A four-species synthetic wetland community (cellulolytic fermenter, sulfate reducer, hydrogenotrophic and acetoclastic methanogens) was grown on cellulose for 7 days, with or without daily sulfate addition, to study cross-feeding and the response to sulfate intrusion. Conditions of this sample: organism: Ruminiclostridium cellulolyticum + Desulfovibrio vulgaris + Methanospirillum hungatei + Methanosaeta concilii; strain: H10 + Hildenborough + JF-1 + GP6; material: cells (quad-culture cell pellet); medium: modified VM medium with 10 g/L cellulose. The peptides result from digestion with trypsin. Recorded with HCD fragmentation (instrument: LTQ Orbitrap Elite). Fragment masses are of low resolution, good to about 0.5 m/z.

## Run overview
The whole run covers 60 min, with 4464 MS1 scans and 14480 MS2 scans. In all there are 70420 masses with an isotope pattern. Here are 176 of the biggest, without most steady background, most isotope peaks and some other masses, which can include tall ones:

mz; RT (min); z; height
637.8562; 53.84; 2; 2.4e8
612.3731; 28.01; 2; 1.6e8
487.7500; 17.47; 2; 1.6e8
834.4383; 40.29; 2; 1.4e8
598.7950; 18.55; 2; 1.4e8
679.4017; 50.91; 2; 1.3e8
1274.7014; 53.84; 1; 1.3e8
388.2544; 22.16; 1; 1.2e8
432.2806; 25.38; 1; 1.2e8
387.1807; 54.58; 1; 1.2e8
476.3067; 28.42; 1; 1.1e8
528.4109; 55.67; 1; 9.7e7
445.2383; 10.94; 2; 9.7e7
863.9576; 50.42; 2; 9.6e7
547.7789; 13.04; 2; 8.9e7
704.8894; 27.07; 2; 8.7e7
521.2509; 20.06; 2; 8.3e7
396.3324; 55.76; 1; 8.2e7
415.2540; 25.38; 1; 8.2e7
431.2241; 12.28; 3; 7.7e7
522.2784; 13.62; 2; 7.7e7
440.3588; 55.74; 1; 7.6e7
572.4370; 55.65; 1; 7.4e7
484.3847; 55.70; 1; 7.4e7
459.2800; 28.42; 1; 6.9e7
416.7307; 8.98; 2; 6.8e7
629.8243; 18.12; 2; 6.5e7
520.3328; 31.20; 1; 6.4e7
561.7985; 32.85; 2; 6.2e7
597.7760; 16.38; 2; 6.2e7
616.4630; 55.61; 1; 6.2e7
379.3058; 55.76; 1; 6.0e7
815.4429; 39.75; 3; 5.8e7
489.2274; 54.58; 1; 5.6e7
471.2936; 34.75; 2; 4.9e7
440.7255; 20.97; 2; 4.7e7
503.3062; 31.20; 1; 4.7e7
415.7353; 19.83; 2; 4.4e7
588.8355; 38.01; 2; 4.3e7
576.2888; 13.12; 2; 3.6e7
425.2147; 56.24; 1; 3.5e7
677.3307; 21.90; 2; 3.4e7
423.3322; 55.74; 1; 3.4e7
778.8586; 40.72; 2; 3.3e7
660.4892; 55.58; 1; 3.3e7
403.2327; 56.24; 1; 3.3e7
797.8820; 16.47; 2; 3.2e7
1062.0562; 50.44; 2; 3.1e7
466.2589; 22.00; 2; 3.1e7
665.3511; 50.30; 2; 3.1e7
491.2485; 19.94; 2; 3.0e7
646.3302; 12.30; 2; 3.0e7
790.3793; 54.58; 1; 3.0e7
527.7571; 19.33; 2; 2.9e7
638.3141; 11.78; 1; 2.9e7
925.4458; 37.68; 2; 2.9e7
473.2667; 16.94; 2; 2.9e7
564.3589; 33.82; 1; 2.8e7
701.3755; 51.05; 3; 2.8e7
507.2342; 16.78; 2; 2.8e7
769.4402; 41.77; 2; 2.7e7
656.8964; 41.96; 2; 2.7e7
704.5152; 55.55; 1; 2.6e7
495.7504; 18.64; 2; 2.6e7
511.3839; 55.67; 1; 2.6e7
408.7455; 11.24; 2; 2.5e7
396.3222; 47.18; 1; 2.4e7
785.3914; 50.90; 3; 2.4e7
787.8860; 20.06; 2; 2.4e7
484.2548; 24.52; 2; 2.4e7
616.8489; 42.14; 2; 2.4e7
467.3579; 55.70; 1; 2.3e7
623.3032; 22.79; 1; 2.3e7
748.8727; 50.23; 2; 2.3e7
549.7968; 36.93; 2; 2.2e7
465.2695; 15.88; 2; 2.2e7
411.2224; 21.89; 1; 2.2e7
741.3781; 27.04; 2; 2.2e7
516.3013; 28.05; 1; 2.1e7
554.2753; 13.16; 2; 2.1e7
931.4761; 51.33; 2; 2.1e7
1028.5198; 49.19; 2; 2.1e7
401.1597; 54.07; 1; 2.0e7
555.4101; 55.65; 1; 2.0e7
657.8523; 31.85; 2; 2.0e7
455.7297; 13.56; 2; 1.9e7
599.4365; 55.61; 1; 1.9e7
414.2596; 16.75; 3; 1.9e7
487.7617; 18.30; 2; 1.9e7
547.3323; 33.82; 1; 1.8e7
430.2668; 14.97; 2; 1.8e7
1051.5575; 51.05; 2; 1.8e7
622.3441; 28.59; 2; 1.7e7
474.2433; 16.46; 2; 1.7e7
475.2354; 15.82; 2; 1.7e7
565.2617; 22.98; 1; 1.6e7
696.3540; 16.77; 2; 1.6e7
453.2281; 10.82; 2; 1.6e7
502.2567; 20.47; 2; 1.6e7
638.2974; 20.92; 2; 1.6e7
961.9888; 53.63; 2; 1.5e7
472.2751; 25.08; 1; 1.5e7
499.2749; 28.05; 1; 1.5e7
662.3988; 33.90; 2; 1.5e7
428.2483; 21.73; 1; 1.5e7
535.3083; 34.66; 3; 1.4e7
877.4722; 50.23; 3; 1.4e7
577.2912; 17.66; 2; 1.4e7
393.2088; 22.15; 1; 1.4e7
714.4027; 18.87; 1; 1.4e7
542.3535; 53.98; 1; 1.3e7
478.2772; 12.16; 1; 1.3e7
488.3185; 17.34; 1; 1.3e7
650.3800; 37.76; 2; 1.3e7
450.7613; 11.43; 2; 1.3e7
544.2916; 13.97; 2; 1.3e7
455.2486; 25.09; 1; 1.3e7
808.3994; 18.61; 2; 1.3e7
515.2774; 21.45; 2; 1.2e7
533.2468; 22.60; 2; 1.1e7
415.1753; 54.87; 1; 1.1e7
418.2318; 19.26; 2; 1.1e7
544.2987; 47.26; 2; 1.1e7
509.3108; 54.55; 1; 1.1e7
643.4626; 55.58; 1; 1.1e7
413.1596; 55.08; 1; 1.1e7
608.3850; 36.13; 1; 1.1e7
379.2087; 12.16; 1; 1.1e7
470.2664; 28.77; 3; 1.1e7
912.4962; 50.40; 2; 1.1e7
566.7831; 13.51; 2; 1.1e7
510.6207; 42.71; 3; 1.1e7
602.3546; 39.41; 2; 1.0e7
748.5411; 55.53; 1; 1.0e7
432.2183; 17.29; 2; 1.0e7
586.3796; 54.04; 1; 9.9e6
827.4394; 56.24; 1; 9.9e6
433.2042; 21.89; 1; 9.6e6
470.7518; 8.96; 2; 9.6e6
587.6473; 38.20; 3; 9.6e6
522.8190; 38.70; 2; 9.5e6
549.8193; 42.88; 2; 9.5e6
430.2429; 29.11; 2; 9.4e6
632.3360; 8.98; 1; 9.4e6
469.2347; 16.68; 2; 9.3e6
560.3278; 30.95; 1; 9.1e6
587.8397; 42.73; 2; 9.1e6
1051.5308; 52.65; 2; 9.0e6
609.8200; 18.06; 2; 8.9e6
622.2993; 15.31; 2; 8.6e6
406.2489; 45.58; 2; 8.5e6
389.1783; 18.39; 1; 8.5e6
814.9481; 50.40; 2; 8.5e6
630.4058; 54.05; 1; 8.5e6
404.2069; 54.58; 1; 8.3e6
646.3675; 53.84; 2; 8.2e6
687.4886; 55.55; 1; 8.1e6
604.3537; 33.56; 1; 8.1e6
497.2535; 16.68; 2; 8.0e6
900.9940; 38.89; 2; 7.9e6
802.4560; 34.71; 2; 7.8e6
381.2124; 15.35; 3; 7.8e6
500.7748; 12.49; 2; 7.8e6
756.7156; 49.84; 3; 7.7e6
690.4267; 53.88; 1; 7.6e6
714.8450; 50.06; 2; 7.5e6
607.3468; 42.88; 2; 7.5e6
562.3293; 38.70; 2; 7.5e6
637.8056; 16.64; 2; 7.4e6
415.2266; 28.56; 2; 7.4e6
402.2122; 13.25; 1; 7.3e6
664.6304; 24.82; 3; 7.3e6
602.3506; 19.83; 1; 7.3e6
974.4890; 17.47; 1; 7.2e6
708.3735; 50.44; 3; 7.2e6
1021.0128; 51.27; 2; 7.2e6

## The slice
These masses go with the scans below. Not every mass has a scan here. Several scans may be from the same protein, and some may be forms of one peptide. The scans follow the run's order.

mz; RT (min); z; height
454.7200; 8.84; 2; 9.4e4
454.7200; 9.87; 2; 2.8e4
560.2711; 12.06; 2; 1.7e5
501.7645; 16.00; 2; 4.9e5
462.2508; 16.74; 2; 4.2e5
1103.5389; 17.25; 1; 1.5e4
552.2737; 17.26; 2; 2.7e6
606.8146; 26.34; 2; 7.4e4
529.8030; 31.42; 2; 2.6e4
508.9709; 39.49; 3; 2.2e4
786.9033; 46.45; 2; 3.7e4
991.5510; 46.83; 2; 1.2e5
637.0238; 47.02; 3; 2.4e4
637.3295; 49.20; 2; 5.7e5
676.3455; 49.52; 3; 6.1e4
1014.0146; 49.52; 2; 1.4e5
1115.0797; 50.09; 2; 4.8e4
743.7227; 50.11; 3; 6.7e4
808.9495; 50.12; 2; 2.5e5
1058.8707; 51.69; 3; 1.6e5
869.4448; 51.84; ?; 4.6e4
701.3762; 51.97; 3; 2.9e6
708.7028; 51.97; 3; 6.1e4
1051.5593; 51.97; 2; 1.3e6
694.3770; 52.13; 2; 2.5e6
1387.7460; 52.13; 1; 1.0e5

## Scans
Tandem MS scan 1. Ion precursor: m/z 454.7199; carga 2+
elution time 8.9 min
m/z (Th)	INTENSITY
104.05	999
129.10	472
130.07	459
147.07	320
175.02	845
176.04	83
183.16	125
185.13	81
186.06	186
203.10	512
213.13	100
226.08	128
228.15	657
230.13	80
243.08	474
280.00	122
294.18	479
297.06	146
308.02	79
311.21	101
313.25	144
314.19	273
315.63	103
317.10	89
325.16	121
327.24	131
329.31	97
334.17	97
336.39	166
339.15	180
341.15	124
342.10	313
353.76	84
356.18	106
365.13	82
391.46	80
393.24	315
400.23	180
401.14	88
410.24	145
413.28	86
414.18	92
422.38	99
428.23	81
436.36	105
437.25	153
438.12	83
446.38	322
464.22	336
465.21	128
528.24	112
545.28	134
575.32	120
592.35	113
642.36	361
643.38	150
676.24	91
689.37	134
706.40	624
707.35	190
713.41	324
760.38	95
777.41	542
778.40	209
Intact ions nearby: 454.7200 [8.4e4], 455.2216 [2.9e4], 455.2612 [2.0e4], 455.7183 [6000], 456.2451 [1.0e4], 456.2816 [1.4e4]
Ranked matches:
- MANQAVM[Oxidation]K (almost certain)
Source protein: Large ribosomal subunit protein bL20 (rplT, B8I169)
Labelled peaks: 129.10: y1-18; 147.07: y1; 175.02: a2; 185.13: b2-18; 203.10: b2; 294.18: y2; 317.10: b3; 353.76: y6^2+; 393.24: y3; 464.22: y4; 465.21: y4 iso1; 575.32: y5-17; 592.35: y5; 689.37: y6-17; 706.40: y6; 707.35: y6 iso1; 760.38: y7-17; 777.41: y7; 778.40: y7 iso1

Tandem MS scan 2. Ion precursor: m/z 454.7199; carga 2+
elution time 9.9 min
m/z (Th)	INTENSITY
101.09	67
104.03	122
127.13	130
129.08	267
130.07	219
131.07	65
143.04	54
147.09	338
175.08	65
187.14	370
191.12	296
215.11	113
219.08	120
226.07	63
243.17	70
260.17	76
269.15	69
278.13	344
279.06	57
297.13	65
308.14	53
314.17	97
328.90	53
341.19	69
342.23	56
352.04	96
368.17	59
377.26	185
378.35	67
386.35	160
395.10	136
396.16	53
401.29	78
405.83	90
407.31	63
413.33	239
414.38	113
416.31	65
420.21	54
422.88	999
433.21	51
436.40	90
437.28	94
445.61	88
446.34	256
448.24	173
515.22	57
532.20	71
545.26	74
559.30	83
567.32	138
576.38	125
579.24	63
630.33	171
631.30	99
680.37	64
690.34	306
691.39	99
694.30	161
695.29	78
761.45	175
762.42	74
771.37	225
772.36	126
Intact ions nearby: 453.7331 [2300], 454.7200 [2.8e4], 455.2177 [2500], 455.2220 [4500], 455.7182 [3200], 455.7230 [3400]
Ranked matches:
- M[Oxidation]ANQAVMK (almost certain)
Source protein: Large ribosomal subunit protein bL20 (rplT, B8I169)
Labelled peaks: 104.03: imm. M; 129.08: y1-18; 147.09: y1; 191.12: a2; 219.08: b2; 260.17: y2-18; 278.13: y2; 377.26: y3; 378.35: y3 iso1; 433.21: a4; 445.61: precursor-18^2+; 448.24: y4; 515.22: b5-17; 532.20: b5; 559.30: y5-17; 576.38: y5; 690.34: y6; 691.39: y6 iso1; 761.45: y7

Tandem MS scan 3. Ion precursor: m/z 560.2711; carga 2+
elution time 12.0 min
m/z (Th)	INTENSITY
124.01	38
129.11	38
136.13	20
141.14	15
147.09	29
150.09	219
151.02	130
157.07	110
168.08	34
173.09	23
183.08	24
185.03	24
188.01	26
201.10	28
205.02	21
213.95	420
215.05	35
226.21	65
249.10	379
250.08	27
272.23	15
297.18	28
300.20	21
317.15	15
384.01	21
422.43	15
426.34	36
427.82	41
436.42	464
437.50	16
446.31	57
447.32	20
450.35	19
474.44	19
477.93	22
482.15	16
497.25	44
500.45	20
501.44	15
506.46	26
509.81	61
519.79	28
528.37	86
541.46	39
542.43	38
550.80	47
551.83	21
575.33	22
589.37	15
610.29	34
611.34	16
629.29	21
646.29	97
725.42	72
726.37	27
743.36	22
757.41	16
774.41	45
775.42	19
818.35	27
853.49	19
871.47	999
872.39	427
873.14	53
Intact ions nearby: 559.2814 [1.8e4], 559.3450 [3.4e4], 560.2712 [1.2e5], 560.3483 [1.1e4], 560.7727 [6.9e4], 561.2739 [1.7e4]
Ranked matches:
- TM[Oxidation]PQAEALDK (almost certain)
Source protein: Adenylate kinase (adk, F4BWP7, Methanothrix soehngenii)
Labelled peaks: 129.11: y1-18; 147.09: y1; 249.10: b2; 436.42: y8^2+; 509.81: y9^2+; 575.33: y5; 629.29: y6-17; 646.29: y6; 774.41: y7; 775.42: y7 iso1; 871.47: y8; 872.39: y8 iso1

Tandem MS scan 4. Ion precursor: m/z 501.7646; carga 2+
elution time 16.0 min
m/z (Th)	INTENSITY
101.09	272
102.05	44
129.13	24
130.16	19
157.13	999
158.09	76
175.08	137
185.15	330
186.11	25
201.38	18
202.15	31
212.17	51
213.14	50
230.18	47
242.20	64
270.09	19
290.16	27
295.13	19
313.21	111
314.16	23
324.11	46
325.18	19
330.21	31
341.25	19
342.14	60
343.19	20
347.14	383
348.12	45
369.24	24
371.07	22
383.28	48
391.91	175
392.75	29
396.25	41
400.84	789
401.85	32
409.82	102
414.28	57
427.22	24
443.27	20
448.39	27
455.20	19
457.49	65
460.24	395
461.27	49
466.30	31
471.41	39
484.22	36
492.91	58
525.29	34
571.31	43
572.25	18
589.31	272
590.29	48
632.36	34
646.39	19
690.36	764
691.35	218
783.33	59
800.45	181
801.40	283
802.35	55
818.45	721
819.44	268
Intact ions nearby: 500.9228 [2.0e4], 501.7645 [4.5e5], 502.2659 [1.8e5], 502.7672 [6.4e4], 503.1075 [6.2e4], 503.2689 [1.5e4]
Ranked matches:
- AIQTELGDR (almost certain)
Source protein: Lon protease (lon, B8I6Q4)
Labelled peaks: 157.13: a2 or y1-18; 175.08: y1; 185.15: b2; 290.16: y2; 313.21: b3; 330.21: y3-17; 347.14: y3; 396.25: b4-18; 400.84: y7-18^2+; 409.82: y7^2+; 414.28: b4; 460.24: y4; 461.27: y4 iso1; 466.30: y8^2+; 525.29: b5-18; 571.31: y5-18; 589.31: y5; 590.29: y5 iso1; 690.36: y6; 691.35: y6 iso1; 800.45: y7-18 or a8; 801.40: y7-17; 802.35: y7-17 iso1; 818.45: y7; 819.44: y7 iso1

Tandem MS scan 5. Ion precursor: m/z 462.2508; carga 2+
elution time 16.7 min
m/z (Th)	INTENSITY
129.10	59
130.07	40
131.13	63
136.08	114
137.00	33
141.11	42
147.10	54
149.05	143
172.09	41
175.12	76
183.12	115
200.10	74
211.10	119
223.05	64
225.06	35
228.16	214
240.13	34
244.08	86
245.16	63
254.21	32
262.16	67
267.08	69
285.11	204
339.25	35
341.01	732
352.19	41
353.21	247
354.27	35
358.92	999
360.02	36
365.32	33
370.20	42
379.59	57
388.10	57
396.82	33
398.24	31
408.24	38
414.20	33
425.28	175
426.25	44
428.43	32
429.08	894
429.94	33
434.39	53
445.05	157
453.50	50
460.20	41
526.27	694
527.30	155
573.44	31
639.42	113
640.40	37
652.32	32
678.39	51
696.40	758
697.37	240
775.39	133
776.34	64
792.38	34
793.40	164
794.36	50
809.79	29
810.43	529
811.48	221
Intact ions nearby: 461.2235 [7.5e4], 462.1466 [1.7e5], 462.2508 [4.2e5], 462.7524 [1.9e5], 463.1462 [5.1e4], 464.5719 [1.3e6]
Ranked matches:
- INGLTYSR (almost certain)
Source protein: Large ribosomal subunit protein bL20 (rplT, B8I169)
Labelled peaks: 136.08: imm. Y; 175.12: y1; 200.10: a2; 211.10: b2-17; 228.16: b2; 244.08: y2-18; 262.16: y2; 267.08: b3-18; 285.11: b3; 398.24: b4; 408.24: y3-17; 425.28: y3; 426.25: y3 iso1; 526.27: y4; 527.30: y4 iso1; 639.42: y5; 640.40: y5 iso1; 678.39: y6-18; 696.40: y6; 697.37: y6 iso1; 792.38: y7-18; 793.40: y7-17; 794.36: y7-17 iso1; 810.43: y7; 811.48: y7 iso1

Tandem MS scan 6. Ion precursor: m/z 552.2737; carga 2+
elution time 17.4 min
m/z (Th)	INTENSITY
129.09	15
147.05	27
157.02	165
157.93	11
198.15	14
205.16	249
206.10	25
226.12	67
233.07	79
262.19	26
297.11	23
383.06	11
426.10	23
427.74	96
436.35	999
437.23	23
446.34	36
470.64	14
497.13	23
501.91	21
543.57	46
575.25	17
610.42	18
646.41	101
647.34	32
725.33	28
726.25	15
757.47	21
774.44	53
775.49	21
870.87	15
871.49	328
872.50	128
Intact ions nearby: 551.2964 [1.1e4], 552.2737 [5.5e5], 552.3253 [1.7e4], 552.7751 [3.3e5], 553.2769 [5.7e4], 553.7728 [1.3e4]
Relative to scan 3, this peptide measures about 15.99 Da lighter. The peaks in common include scan 3's y1, y6, y7, y8 and y8^2+. Moved by the same mass, divided by the ion's charge: scan 3's b2 to 233.07, y9^2+ to 501.91.
Ranked matches:
- TMPQAEALDK (almost certain)
Source protein: Adenylate kinase (adk, F4BWP7, Methanothrix soehngenii)
Labelled peaks: 147.05: y1; 205.16: a2; 233.07: b2; 262.19: y2; 436.35: y8^2+; 446.34: y4; 501.91: y9^2+; 646.41: y6; 647.34: y6 iso1; 757.47: y7-17; 774.44: y7; 775.49: y7 iso1; 871.49: y8; 872.50: y8 iso1

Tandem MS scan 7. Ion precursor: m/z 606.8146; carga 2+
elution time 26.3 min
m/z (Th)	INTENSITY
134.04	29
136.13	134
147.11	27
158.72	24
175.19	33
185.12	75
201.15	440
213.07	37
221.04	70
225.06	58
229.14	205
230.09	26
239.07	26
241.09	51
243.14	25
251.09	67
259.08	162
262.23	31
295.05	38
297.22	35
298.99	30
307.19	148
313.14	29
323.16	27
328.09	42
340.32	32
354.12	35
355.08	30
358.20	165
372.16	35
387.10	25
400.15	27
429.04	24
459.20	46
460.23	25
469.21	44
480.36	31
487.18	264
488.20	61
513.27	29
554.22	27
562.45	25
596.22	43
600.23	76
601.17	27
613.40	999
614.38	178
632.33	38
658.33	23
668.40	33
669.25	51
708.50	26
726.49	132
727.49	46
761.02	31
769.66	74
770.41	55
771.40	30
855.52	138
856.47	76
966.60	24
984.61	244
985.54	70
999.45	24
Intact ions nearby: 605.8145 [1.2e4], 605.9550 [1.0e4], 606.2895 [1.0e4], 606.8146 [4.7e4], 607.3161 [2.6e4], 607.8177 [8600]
Ranked matches:
- DIEEIPQNVR (almost certain)
Source protein: Lon protease (lon, B8I6Q4)
Labelled peaks: 175.19: y1; 201.15: a2; 229.14: b2; 307.19: y5^2+; 358.20: b3; 459.20: a4; 469.21: b4-18; 487.18: b4; 488.20: b4 iso1; 600.23: b5; 601.17: b5 iso1; 613.40: y5; 614.38: y5 iso1; 708.50: y6-18; 726.49: y6; 727.49: y6 iso1; 855.52: y7; 856.47: y7 iso1; 966.60: y8-18; 984.61: y8; 985.54: y8 iso1

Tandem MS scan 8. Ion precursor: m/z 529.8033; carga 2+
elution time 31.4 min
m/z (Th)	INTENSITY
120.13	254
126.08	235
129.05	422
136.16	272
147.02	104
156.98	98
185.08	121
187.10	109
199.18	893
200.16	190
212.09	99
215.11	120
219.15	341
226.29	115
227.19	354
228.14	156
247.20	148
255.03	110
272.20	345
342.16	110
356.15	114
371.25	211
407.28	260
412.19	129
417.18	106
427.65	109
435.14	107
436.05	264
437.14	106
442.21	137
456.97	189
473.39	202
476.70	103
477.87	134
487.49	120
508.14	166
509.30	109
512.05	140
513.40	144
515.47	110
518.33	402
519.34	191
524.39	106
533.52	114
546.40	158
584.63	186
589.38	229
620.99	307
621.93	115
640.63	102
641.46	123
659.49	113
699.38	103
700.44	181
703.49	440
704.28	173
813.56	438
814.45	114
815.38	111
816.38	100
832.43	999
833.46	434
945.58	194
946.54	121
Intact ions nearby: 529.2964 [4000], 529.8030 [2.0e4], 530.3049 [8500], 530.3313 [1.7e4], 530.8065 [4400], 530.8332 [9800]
Ranked matches:
- ILENAFVPR (almost certain)
Source protein: Tetratricopeptide TPR_2 repeat protein (Ccel_0390, B8I5V8)
Labelled peaks: 120.13: imm. F; 199.18: a2; 227.19: b2; 272.20: y2; 356.15: b3; 371.25: y3; 473.39: y8^2+; 518.33: y4; 589.38: y5; 703.49: y6; 832.43: y7; 833.46: y7 iso1; 945.58: y8; 946.54: y8 iso1

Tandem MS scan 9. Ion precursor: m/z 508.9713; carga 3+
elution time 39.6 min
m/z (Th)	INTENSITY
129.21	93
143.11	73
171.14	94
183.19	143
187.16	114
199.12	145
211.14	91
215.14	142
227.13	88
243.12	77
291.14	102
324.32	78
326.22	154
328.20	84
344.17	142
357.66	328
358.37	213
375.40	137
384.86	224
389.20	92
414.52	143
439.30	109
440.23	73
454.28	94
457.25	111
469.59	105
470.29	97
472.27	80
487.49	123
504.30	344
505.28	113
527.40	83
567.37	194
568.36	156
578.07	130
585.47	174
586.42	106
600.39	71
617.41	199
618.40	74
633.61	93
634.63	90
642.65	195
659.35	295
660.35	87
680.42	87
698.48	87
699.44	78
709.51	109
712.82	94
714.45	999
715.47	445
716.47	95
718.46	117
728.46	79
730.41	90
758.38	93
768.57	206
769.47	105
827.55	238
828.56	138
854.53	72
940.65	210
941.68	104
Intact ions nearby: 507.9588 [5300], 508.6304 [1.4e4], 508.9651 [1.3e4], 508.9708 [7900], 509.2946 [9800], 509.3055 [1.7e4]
Ranked matches:
- AGIETIILPIDNKK (almost certain)
Source protein: Lon protease (lon, B8I6Q4)
Labelled peaks: 357.66: y6^2+; 389.20: y3; 414.52: y7^2+; 454.28: b5-18; 472.27: b5; 504.30: y4; 505.28: y4 iso1; 527.40: y9^2+; 567.37: b6-18; 578.07: y10^2+; 585.47: b6; 600.39: y5-17; 617.41: y5; 618.40: y5 iso1; 642.65: y11^2+; 680.42: b7-18; 698.48: b7; 714.45: y6; 715.47: y6 iso1; 827.55: y7; 828.56: y7 iso1; 940.65: y8; 941.68: y8 iso1

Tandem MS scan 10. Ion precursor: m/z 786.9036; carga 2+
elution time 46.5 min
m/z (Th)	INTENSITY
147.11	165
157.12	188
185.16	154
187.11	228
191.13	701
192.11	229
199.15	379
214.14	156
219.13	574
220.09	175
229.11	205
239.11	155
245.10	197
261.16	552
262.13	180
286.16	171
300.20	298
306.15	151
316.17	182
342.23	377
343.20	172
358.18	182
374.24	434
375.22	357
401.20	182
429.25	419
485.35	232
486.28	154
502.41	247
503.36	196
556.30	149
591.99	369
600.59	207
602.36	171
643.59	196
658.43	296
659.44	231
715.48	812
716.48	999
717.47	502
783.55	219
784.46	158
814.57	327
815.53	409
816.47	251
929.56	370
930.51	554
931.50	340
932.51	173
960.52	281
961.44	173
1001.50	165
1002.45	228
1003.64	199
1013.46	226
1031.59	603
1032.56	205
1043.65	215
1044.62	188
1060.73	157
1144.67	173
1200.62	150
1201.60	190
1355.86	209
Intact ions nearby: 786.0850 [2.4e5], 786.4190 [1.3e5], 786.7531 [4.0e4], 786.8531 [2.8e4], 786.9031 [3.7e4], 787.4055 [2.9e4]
Ranked matches:
- IADEIADELEDVLK (almost certain)
Source protein: Flavodoxin/nitric oxide synthase (Ccel_2544, B8I6A7)
Labelled peaks: 147.11: y1; 157.12: a2; 185.16: b2; 300.20: b3; 401.20: a4; 429.25: b4; 716.48: y6; 717.47: y6 iso1; 960.52: y8; 961.44: y8 iso1; 1031.59: y9; 1032.56: y9 iso1; 1144.67: y10

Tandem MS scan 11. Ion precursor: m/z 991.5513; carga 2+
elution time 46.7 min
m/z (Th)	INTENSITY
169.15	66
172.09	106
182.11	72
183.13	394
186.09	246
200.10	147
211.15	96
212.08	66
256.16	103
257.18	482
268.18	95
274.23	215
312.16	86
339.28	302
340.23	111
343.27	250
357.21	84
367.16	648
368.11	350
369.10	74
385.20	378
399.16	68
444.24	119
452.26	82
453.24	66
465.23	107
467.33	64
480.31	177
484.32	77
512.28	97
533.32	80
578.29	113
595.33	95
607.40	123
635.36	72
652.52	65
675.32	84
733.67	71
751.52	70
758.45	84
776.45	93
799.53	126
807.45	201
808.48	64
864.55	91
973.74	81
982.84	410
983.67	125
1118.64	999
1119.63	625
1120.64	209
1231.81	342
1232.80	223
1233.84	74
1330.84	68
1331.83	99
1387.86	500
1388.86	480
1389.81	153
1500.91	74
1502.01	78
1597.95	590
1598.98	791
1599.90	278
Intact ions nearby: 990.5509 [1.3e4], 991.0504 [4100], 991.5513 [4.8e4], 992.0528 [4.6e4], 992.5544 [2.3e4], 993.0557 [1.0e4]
Ranked matches:
- QAGQPIGVIPVDSIYTPVK (almost certain)
Source protein: DNA-directed RNA polymerase subunit alpha (rpoA, B8I808)
Labelled peaks: 172.09: a2; 182.11: b2-18; 183.13: b2-17; 200.10: b2; 257.18: b3; 343.27: y3; 357.21: a4; 367.16: b4-18; 385.20: b4; 444.24: y4; 465.23: b5-17; 578.29: b6-17; 595.33: b6; 607.40: y5; 635.36: b7-17; 652.52: b7; 751.52: b8; 799.53: y15^2+; 807.45: y7; 808.48: y7 iso1; 864.55: b9; 982.84: precursor-18^2+; 1118.64: y10; 1119.63: y10 iso1; 1231.81: y11; 1232.80: y11 iso1; 1330.84: y12; 1387.86: y13; 1388.86: y13 iso1; 1500.91: y14; 1502.01: y14 iso1; 1597.95: y15

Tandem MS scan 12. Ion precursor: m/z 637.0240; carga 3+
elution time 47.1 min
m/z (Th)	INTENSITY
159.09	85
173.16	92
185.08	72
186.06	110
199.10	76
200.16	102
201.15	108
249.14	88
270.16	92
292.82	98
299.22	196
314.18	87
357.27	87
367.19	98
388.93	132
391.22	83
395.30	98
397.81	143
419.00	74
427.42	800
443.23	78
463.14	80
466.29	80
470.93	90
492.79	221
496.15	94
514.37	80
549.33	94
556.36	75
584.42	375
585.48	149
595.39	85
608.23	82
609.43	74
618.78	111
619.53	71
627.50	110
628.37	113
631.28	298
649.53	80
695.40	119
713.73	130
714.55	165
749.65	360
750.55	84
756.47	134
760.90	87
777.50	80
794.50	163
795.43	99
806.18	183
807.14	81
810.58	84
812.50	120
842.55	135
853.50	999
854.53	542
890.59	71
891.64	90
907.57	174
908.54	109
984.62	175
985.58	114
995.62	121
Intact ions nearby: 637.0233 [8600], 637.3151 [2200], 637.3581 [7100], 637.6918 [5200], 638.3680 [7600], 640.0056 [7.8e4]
Ranked matches:
- QGIIAETVLMPGDPLRAK (almost certain)
Source protein: Purine nucleoside phosphorylase DeoD-type (deoD, B8I1N4)
Labelled peaks: 186.06: b2; 200.16: y2-18; 201.15: y2-17; 292.82: y5^2+; 299.22: b3; 357.27: y3-17 or b7^2+; 395.30: b4-17; 427.42: y8^2+; 463.14: b9^2+; 466.29: b5-17; 492.79: y9^2+; 549.33: y10^2+; 584.42: y5; 585.48: y5 iso1; 595.39: b6-17; 631.28: precursor-18^3+; 649.53: y12^2+; 695.40: b7-18; 749.65: y14^2+; 756.47: y7; 794.50: b8-18; 806.18: y15^2+; 812.50: b8; 853.50: y8; 854.53: y8 iso1; 907.57: b9-18; 908.54: b9-18 iso1; 984.62: y9; 985.58: y9 iso1

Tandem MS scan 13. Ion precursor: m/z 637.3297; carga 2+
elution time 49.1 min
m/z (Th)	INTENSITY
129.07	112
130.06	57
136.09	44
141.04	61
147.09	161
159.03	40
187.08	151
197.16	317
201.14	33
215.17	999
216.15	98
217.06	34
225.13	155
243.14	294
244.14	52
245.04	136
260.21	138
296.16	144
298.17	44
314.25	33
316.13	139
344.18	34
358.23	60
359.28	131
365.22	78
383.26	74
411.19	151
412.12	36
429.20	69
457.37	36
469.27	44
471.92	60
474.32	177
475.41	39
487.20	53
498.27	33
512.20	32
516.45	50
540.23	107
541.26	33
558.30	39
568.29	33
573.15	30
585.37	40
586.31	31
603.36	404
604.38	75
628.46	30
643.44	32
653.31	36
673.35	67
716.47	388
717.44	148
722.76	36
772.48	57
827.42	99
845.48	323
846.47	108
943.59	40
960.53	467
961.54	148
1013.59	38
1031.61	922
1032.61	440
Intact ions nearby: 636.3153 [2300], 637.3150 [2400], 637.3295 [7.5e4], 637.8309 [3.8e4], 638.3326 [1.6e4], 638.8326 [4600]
Relative to scan 10, the neutral mass is about 299.15 Da lighter. Shared peaks include that scan's y1, y6, y8 and y9. Moved by the same mass: scan 10's y10 to 845.48 (y7 here).
Ranked matches:
- EIADELEDVLK (almost certain)
Source protein: Flavodoxin/nitric oxide synthase (Ccel_2544, B8I6A7)
Labelled peaks: 129.07: y1-18; 147.09: y1; 215.17: a2; 225.13: b2-18; 243.14: b2; 260.21: y2; 296.16: b3-18; 314.25: b3; 359.28: y3; 411.19: b4-18; 412.12: b4-18 iso1; 429.20: b4; 457.37: y4-17; 474.32: y4; 475.41: y4 iso1; 516.45: y9^2+; 540.23: b5-18; 541.26: b5-18 iso1; 558.30: b5; 585.37: y5-18; 603.36: y5; 604.38: y5 iso1; 628.46: precursor-18^2+; 653.31: b6-18; 716.47: y6; 717.44: y6 iso1; 827.42: y7-18; 845.48: y7; 846.47: y7 iso1; 960.53: y8; 961.54: y8 iso1; 1013.59: y9-18; 1031.61: y9; 1032.61: y9 iso1

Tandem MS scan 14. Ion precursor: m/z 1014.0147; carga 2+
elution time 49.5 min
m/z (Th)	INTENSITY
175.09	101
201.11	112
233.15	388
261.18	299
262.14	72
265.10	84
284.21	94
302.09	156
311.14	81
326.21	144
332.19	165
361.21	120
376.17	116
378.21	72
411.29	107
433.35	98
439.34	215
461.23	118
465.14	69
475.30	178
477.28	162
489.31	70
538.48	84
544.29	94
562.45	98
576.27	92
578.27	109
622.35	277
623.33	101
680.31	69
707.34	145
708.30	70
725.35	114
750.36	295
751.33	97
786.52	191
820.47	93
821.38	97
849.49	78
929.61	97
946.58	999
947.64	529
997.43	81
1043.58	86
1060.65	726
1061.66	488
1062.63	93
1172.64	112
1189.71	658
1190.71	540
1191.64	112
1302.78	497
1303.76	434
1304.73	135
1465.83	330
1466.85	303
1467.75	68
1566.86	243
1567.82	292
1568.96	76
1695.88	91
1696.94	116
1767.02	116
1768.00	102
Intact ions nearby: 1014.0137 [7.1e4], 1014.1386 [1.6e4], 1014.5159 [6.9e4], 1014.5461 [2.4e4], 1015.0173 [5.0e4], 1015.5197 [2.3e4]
Ranked matches:
- FIAETYLENPVQFNSVR (almost certain)
Source protein: Purine nucleoside phosphorylase DeoD-type (deoD, B8I1N4)
Labelled peaks: 175.09: y1; 233.15: a2; 261.18: b2; 332.19: b3; 361.21: y3; 433.35: a4; 461.23: b4; 475.30: y4; 544.29: b5-18; 562.45: b5; 622.35: y5; 623.33: y5 iso1; 707.34: b6-18; 708.30: b6-18 iso1; 725.35: b6; 750.36: y6; 751.33: y6 iso1; 820.47: b7-18; 849.49: y7; 929.61: y8-17; 946.58: y8; 947.64: y8 iso1; 1043.58: y9-17; 1060.65: y9; 1061.66: y9 iso1; 1172.64: y10-17; 1189.71: y10; 1190.71: y10 iso1; 1302.78: y11; 1303.76: y11 iso1; 1465.83: y12; 1466.85: y12 iso1; 1566.86: y13; 1567.82: y13 iso1; 1695.88: y14; 1696.94: y14 iso1; 1767.02: y15; 1768.00: y15 iso1

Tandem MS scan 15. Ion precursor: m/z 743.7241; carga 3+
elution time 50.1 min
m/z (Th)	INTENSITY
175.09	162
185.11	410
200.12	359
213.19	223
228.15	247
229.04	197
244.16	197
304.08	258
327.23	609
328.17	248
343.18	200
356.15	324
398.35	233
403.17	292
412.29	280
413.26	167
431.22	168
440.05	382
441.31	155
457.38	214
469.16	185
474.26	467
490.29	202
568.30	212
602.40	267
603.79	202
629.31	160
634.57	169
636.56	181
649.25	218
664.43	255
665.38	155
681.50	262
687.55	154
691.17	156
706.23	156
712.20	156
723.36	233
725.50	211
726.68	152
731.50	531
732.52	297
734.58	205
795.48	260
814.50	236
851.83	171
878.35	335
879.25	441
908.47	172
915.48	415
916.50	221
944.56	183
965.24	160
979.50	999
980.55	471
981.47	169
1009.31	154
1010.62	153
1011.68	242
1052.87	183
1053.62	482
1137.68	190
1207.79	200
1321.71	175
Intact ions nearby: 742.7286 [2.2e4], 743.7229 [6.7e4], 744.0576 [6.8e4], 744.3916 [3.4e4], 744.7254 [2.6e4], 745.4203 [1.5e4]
Ranked matches:
- LVNIAGINIDNITM[Oxidation]EQAVER (almost certain)
Source protein: N-acetylglucosaminyldiphosphoundecaprenol N-acetyl-beta-D-mannosaminyltransferase (Ccel_2921, B8I8B5)
Labelled peaks: 175.09: y1; 185.11: a2; 213.19: b2; 304.08: y2; 327.23: b3; 403.17: y3; 412.29: a4; 440.05: b4 or y7^2+; 474.26: y4; 490.29: y8^2+; 568.30: b6; 602.40: y5; 603.79: y10^2+; 664.43: b7-17; 681.50: b7; 731.50: y6; 732.52: y6 iso1; 795.48: b8; 814.50: b15^2+; 878.35: y7; 908.47: b9; 979.50: y8; 980.55: y8 iso1; 1009.31: y18^2+; 1137.68: b11; 1321.71: y11

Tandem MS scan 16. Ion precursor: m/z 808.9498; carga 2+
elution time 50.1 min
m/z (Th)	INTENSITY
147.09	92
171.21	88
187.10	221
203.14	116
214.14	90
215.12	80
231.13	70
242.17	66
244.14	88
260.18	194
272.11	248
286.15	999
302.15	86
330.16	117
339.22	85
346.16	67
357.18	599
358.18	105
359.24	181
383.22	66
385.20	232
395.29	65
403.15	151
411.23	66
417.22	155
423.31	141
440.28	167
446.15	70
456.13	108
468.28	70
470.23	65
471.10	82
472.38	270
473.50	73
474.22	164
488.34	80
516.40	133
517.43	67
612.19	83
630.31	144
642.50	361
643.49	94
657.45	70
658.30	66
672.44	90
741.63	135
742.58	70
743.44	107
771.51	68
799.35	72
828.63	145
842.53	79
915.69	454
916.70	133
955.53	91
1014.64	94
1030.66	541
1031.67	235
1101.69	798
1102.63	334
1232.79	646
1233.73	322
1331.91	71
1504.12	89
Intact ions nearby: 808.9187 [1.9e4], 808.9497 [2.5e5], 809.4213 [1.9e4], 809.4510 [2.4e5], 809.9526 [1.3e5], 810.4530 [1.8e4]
Ranked matches:
- IGDVMADSSVGILVLK (almost certain)
Source protein: A-type ATP synthase subunit F (atpF, F4BZ03, Methanothrix soehngenii)
Labelled peaks: 147.09: y1; 171.21: b2; 242.17: y2-18; 260.18: y2; 286.15: b3; 357.18: a4; 359.24: y3; 385.20: b4; 472.38: y4; 473.50: y4 iso1; 488.34: a5; 642.50: y6; 643.49: y6 iso1; 657.45: y13-18^2+; 741.63: y7; 742.58: y7 iso1; 743.44: y15-18^2+; 771.51: b8-18; 828.63: y8; 915.69: y9; 916.70: y9 iso1; 1030.66: y10; 1031.67: y10 iso1; 1101.69: y11; 1102.63: y11 iso1; 1232.79: y12; 1233.73: y12 iso1; 1331.91: y13

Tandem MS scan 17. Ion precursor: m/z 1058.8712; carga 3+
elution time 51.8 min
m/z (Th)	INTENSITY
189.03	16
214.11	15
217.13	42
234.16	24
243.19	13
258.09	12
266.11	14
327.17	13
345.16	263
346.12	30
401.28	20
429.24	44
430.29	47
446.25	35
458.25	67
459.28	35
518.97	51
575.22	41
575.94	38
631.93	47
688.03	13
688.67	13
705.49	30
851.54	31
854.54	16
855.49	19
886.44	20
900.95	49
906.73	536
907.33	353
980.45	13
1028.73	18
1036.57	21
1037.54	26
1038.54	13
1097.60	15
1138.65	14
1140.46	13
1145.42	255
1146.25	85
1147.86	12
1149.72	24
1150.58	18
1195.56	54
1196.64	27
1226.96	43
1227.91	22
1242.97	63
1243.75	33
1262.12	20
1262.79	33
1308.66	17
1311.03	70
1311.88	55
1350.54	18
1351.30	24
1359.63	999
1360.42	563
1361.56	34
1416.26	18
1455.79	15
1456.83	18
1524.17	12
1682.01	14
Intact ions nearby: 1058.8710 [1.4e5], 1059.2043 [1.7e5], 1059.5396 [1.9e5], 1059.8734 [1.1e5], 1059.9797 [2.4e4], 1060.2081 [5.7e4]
Ranked matches:
- SEQIPPAYPPENVALLFLGTGEYGGKPDSK (almost certain)
Source protein: Flavodoxin/nitric oxide synthase (Ccel_2544, B8I6A7)
Labelled peaks: 217.13: b2; 234.16: y2; 345.16: b3; 429.24: y4-17; 430.29: a4; 446.25: y4; 458.25: b4; 705.49: b7-18; 886.44: b8; 906.73: y26^3+; 980.45: y9; 1037.54: y10; 1038.54: y10 iso1; 1145.42: y22^2+; 1195.56: y12; 1196.64: y12 iso1; 1226.96: y23^2+; 1308.66: y13; 1311.03: y25^2+; 1359.63: y26^2+

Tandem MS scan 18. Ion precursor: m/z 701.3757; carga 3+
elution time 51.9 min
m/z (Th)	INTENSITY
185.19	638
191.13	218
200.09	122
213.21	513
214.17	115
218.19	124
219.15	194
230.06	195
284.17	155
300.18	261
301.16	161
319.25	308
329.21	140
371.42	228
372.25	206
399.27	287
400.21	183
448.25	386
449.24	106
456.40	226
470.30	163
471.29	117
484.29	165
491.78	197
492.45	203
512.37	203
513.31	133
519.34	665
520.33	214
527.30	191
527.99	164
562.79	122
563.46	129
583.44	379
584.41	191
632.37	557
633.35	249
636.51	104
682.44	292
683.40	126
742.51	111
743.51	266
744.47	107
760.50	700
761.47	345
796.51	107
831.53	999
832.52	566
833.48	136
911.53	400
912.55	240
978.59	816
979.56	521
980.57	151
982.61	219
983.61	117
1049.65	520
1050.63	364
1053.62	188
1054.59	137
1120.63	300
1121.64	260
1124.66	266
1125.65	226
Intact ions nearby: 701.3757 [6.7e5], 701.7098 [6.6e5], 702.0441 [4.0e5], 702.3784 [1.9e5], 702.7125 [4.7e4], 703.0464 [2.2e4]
Ranked matches:
- VLADLAVNDAAAFAQLAETAK (almost certain)
Source protein: Large ribosomal subunit protein bL20 (rplT, B8I169)
Labelled peaks: 185.19: a2; 213.21: b2; 218.19: y2; 284.17: b3; 319.25: y3; 399.27: b4; 448.25: y4; 449.24: y4 iso1; 491.78: b10^2+; 512.37: b5; 519.34: y5; 520.33: y5 iso1; 527.30: b11^2+; 562.79: b12^2+; 583.44: b6; 584.41: b6 iso1; 632.37: y6; 633.35: y6 iso1; 636.51: b13^2+; 682.44: b7; 683.40: b7 iso1; 742.51: y7-18; 760.50: y7; 761.47: y7 iso1; 796.51: b8; 831.53: y8; 832.52: y8 iso1; 911.53: b9; 912.55: b9 iso1; 978.59: y9; 979.56: y9 iso1; 982.61: b10; 983.61: b10 iso1; 1049.65: y10; 1050.63: y10 iso1; 1053.62: b11; 1054.59: b11 iso1; 1120.63: y11; 1121.64: y11 iso1; 1124.66: b12; 1125.65: b12 iso1

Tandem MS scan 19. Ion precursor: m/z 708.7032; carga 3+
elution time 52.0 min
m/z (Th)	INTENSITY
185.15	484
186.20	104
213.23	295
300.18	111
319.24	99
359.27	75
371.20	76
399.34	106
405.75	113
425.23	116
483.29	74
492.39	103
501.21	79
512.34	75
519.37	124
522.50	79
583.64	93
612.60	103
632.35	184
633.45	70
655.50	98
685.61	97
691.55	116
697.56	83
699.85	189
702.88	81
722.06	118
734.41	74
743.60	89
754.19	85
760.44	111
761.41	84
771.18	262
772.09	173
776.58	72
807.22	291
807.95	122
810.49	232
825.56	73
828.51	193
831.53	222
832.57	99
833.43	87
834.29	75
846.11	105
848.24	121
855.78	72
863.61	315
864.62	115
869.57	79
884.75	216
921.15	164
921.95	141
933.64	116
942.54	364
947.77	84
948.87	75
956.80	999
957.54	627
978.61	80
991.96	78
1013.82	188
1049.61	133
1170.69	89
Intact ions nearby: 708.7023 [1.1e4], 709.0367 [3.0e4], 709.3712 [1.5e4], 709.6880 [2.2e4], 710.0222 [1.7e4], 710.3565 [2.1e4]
Relative to scan 18, this peptide measures about 21.98 Da heavier. Shared peaks include that scan's b5, y3, y5, y6, y7, y8, y9 and y10. Shifted by that mass: that scan's b9 to 933.64.
Ranked matches:
- VLADLAVNDAAAFAQLAETAK + a sodium ion in place of a proton (+21.982 Da) (site open) (highly likely)
Source protein: Large ribosomal subunit protein bL20 (rplT, B8I169)
Labelled peaks: 185.15: a2; 213.23: b2; 319.24: y3; 371.20: a4; 399.34: b4; 512.34: b5; 519.37: y5; 632.35: y6; 633.45: y6 iso1; 702.88: precursor-18^3+; 722.06: y14^2+; 760.44: y7; 807.22: y16^2+; 831.53: y8; 832.57: y8 iso1; 863.61: y17^2+; 921.15: y18^2+; 933.64: b9; 956.80: y19^2+; 978.61: y9; 1049.61: y10

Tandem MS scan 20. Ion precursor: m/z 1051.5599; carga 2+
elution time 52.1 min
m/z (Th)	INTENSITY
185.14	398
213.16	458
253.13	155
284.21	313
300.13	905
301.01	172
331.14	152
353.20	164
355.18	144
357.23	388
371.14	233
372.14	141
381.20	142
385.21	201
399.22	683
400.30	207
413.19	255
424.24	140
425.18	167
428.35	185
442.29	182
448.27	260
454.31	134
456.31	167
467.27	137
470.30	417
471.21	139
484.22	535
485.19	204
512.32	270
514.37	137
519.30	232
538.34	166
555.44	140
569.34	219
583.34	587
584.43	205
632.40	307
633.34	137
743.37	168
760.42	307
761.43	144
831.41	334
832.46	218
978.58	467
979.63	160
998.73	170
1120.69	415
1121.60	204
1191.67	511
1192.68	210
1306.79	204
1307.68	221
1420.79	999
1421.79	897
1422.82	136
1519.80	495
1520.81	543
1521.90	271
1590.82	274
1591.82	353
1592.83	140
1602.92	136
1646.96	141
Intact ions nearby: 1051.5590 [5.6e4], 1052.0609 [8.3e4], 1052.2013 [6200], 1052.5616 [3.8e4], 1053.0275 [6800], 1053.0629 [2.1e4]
Same neutral mass as scan 18, in a different charge state and at about the same time. Shared peaks include that scan's b6, y4, y5, y6, y7, y8, y9 and y11.
Ranked matches:
- VLADLAVNDAAAFAQLAETAK (almost certain)
Source protein: Large ribosomal subunit protein bL20 (rplT, B8I169)
Labelled peaks: 185.14: a2; 213.16: b2; 284.21: b3; 381.20: b4-18; 399.22: b4; 400.30: b4 iso1; 448.27: y4; 512.32: b5; 519.30: y5; 555.44: a6; 583.34: b6; 584.43: b6 iso1; 632.40: y6; 633.34: y6 iso1; 743.37: y7-17; 760.42: y7; 761.43: y7 iso1; 831.41: y8; 832.46: y8 iso1; 978.58: y9; 979.63: y9 iso1; 1120.69: y11; 1121.60: y11 iso1; 1191.67: y12; 1192.68: y12 iso1; 1306.79: y13; 1420.79: y14; 1421.79: y14 iso1; 1519.80: y15; 1520.81: y15 iso1; 1590.82: y16

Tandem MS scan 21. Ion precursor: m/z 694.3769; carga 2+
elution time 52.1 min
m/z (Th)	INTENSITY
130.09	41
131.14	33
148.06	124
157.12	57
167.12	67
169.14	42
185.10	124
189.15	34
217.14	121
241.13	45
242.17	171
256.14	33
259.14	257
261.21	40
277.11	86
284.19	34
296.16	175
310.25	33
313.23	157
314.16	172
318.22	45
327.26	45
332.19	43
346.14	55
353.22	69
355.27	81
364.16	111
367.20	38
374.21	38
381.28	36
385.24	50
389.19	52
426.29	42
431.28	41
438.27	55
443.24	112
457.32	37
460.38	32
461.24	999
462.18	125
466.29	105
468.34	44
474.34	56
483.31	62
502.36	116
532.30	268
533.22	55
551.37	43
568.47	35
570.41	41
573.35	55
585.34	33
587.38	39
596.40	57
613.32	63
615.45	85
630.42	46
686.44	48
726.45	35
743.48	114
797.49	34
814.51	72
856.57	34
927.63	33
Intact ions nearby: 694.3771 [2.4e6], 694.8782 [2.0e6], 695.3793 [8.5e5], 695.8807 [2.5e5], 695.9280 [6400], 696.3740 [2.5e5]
Ranked matches:
- LQALGLFLAPSEE (almost certain)
Source protein: DNA-directed RNA polymerase subunit alpha (rpoA, B8I808)
Labelled peaks: 130.09: y1-18; 148.06: y1; 242.17: b2; 259.14: y2-18; 277.11: y2; 296.16: b3-17; 313.23: b3; 346.14: y3-18; 364.16: y3; 426.29: b4; 443.24: y4-18; 461.24: y4; 462.18: y4 iso1; 466.29: b5-17; 483.31: b5; 532.30: y5; 533.22: y5 iso1; 596.40: b6; 726.45: b7-17; 743.48: b7; 856.57: b8; 927.63: b9

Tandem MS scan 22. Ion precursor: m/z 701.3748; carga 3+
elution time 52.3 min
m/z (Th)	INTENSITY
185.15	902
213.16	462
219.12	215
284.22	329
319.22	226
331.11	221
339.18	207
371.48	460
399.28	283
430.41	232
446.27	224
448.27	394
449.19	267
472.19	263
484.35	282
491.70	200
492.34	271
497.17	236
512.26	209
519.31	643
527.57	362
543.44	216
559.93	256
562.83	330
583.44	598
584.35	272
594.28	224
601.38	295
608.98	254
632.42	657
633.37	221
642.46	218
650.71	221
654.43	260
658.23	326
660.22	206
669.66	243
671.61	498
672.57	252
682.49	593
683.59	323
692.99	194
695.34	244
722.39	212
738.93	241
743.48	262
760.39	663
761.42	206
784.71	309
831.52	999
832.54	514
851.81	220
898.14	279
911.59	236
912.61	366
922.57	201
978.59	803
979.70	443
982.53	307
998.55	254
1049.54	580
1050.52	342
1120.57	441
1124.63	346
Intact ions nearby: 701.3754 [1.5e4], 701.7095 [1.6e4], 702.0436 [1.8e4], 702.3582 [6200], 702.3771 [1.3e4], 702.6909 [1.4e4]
The same neutral mass as scan 20, at another charge and at about the same time. Shared peaks include scan 20's b5, b6, y4, y5, y6, y8, y9 and y11.
Ranked matches:
- VLADLAVNDAAAFAQLAETAK (almost certain)
Source protein: Large ribosomal subunit protein bL20 (rplT, B8I169)
Labelled peaks: 185.15: a2; 213.16: b2; 284.22: b3; 319.22: y3; 399.28: b4; 448.27: y4; 484.35: a5; 491.70: b10^2+; 512.26: b5; 519.31: y5; 527.57: b11^2+; 562.83: b12^2+; 583.44: b6; 584.35: b6 iso1; 632.42: y6; 633.37: y6 iso1; 682.49: b7; 683.59: b7 iso1; 760.39: y7 or y15^2+; 831.52: y8; 832.54: y8 iso1; 911.59: b9; 978.59: y9; 979.70: y9 iso1; 982.53: b10; 1049.54: y10; 1050.52: y10 iso1; 1120.57: y11; 1124.63: b12

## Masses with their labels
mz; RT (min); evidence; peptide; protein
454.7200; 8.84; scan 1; MANQAVM[Oxidation]K; rplT
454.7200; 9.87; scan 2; M[Oxidation]ANQAVMK; rplT
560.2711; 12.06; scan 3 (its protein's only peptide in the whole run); TM[Oxidation]PQAEALDK; adk (rests on one peptide)
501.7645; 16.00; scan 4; AIQTELGDR; lon
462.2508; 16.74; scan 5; INGLTYSR; rplT
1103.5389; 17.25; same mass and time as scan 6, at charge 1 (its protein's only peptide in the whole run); TMPQAEALDK; adk (rests on one peptide)
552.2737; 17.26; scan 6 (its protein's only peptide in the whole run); TMPQAEALDK; adk (rests on one peptide)
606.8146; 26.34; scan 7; DIEEIPQNVR; lon
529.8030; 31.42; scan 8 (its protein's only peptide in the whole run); ILENAFVPR; Tetratricopeptide TPR_2 repeat protein (B8I5V8) (rests on one peptide)
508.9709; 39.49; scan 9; AGIETIILPIDNKK; lon
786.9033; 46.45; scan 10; IADEIADELEDVLK; Flavodoxin/nitric oxide synthase (B8I6A7)
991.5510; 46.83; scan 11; QAGQPIGVIPVDSIYTPVK; rpoA
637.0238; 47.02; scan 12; QGIIAETVLMPGDPLRAK; deoD
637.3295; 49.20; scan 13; EIADELEDVLK; Flavodoxin/nitric oxide synthase (B8I6A7)
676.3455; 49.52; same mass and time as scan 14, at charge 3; FIAETYLENPVQFNSVR; deoD
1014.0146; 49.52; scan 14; FIAETYLENPVQFNSVR; deoD
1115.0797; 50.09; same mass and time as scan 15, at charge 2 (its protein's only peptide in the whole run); LVNIAGINIDNITM[Oxidation]EQAVER; N-acetylglucosaminyldiphosphoundecaprenol N-acetyl-beta-D-mannosaminyltransferase (B8I8B5) (rests on one peptide)
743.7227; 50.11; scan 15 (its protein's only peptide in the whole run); LVNIAGINIDNITM[Oxidation]EQAVER; N-acetylglucosaminyldiphosphoundecaprenol N-acetyl-beta-D-mannosaminyltransferase (B8I8B5) (rests on one peptide)
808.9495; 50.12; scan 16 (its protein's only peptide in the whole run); IGDVMADSSVGILVLK; atpF (rests on one peptide)
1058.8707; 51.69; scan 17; SEQIPPAYPPENVALLFLGTGEYGGKPDSK; Flavodoxin/nitric oxide synthase (B8I6A7)
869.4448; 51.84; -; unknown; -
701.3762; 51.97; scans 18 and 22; VLADLAVNDAAAFAQLAETAK; rplT
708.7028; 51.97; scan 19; VLADLAVNDAAAFAQLAETAK with a sodium ion in place of a proton (+21.982 Da); the site is not settled; rplT
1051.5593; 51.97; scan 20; VLADLAVNDAAAFAQLAETAK; rplT
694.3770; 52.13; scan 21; LQALGLFLAPSEE; rpoA
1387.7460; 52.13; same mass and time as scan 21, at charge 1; LQALGLFLAPSEE; rpoA

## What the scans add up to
- Scans 1, 2, 5, 18, 19, 20 and 22: 3 peptides of Large ribosomal subunit protein bL20 (rplT, B8I169). These scans cover residues 34-41, 71-78 and 94-114 of its 117 residues.
- Scans 4, 7 and 9: 3 peptides of Lon protease (lon, B8I6Q4). These scans cover residues 239-247 and 732-755 of its 779 residues.
- Scans 10, 13 and 17: 3 peptides of Flavodoxin/nitric oxide synthase (Ccel_2544, B8I6A7). These scans cover residues 17-60 of its 146 residues.
- Scans 11 and 21: 2 peptides of DNA-directed RNA polymerase subunit alpha (rpoA, B8I808). These scans cover residues 156-174 and 303-315 of its 315 residues.
- Scans 12 and 14: 2 peptides of Purine nucleoside phosphorylase DeoD-type (deoD, B8I1N4). These scans cover residues 12-46 of its 235 residues.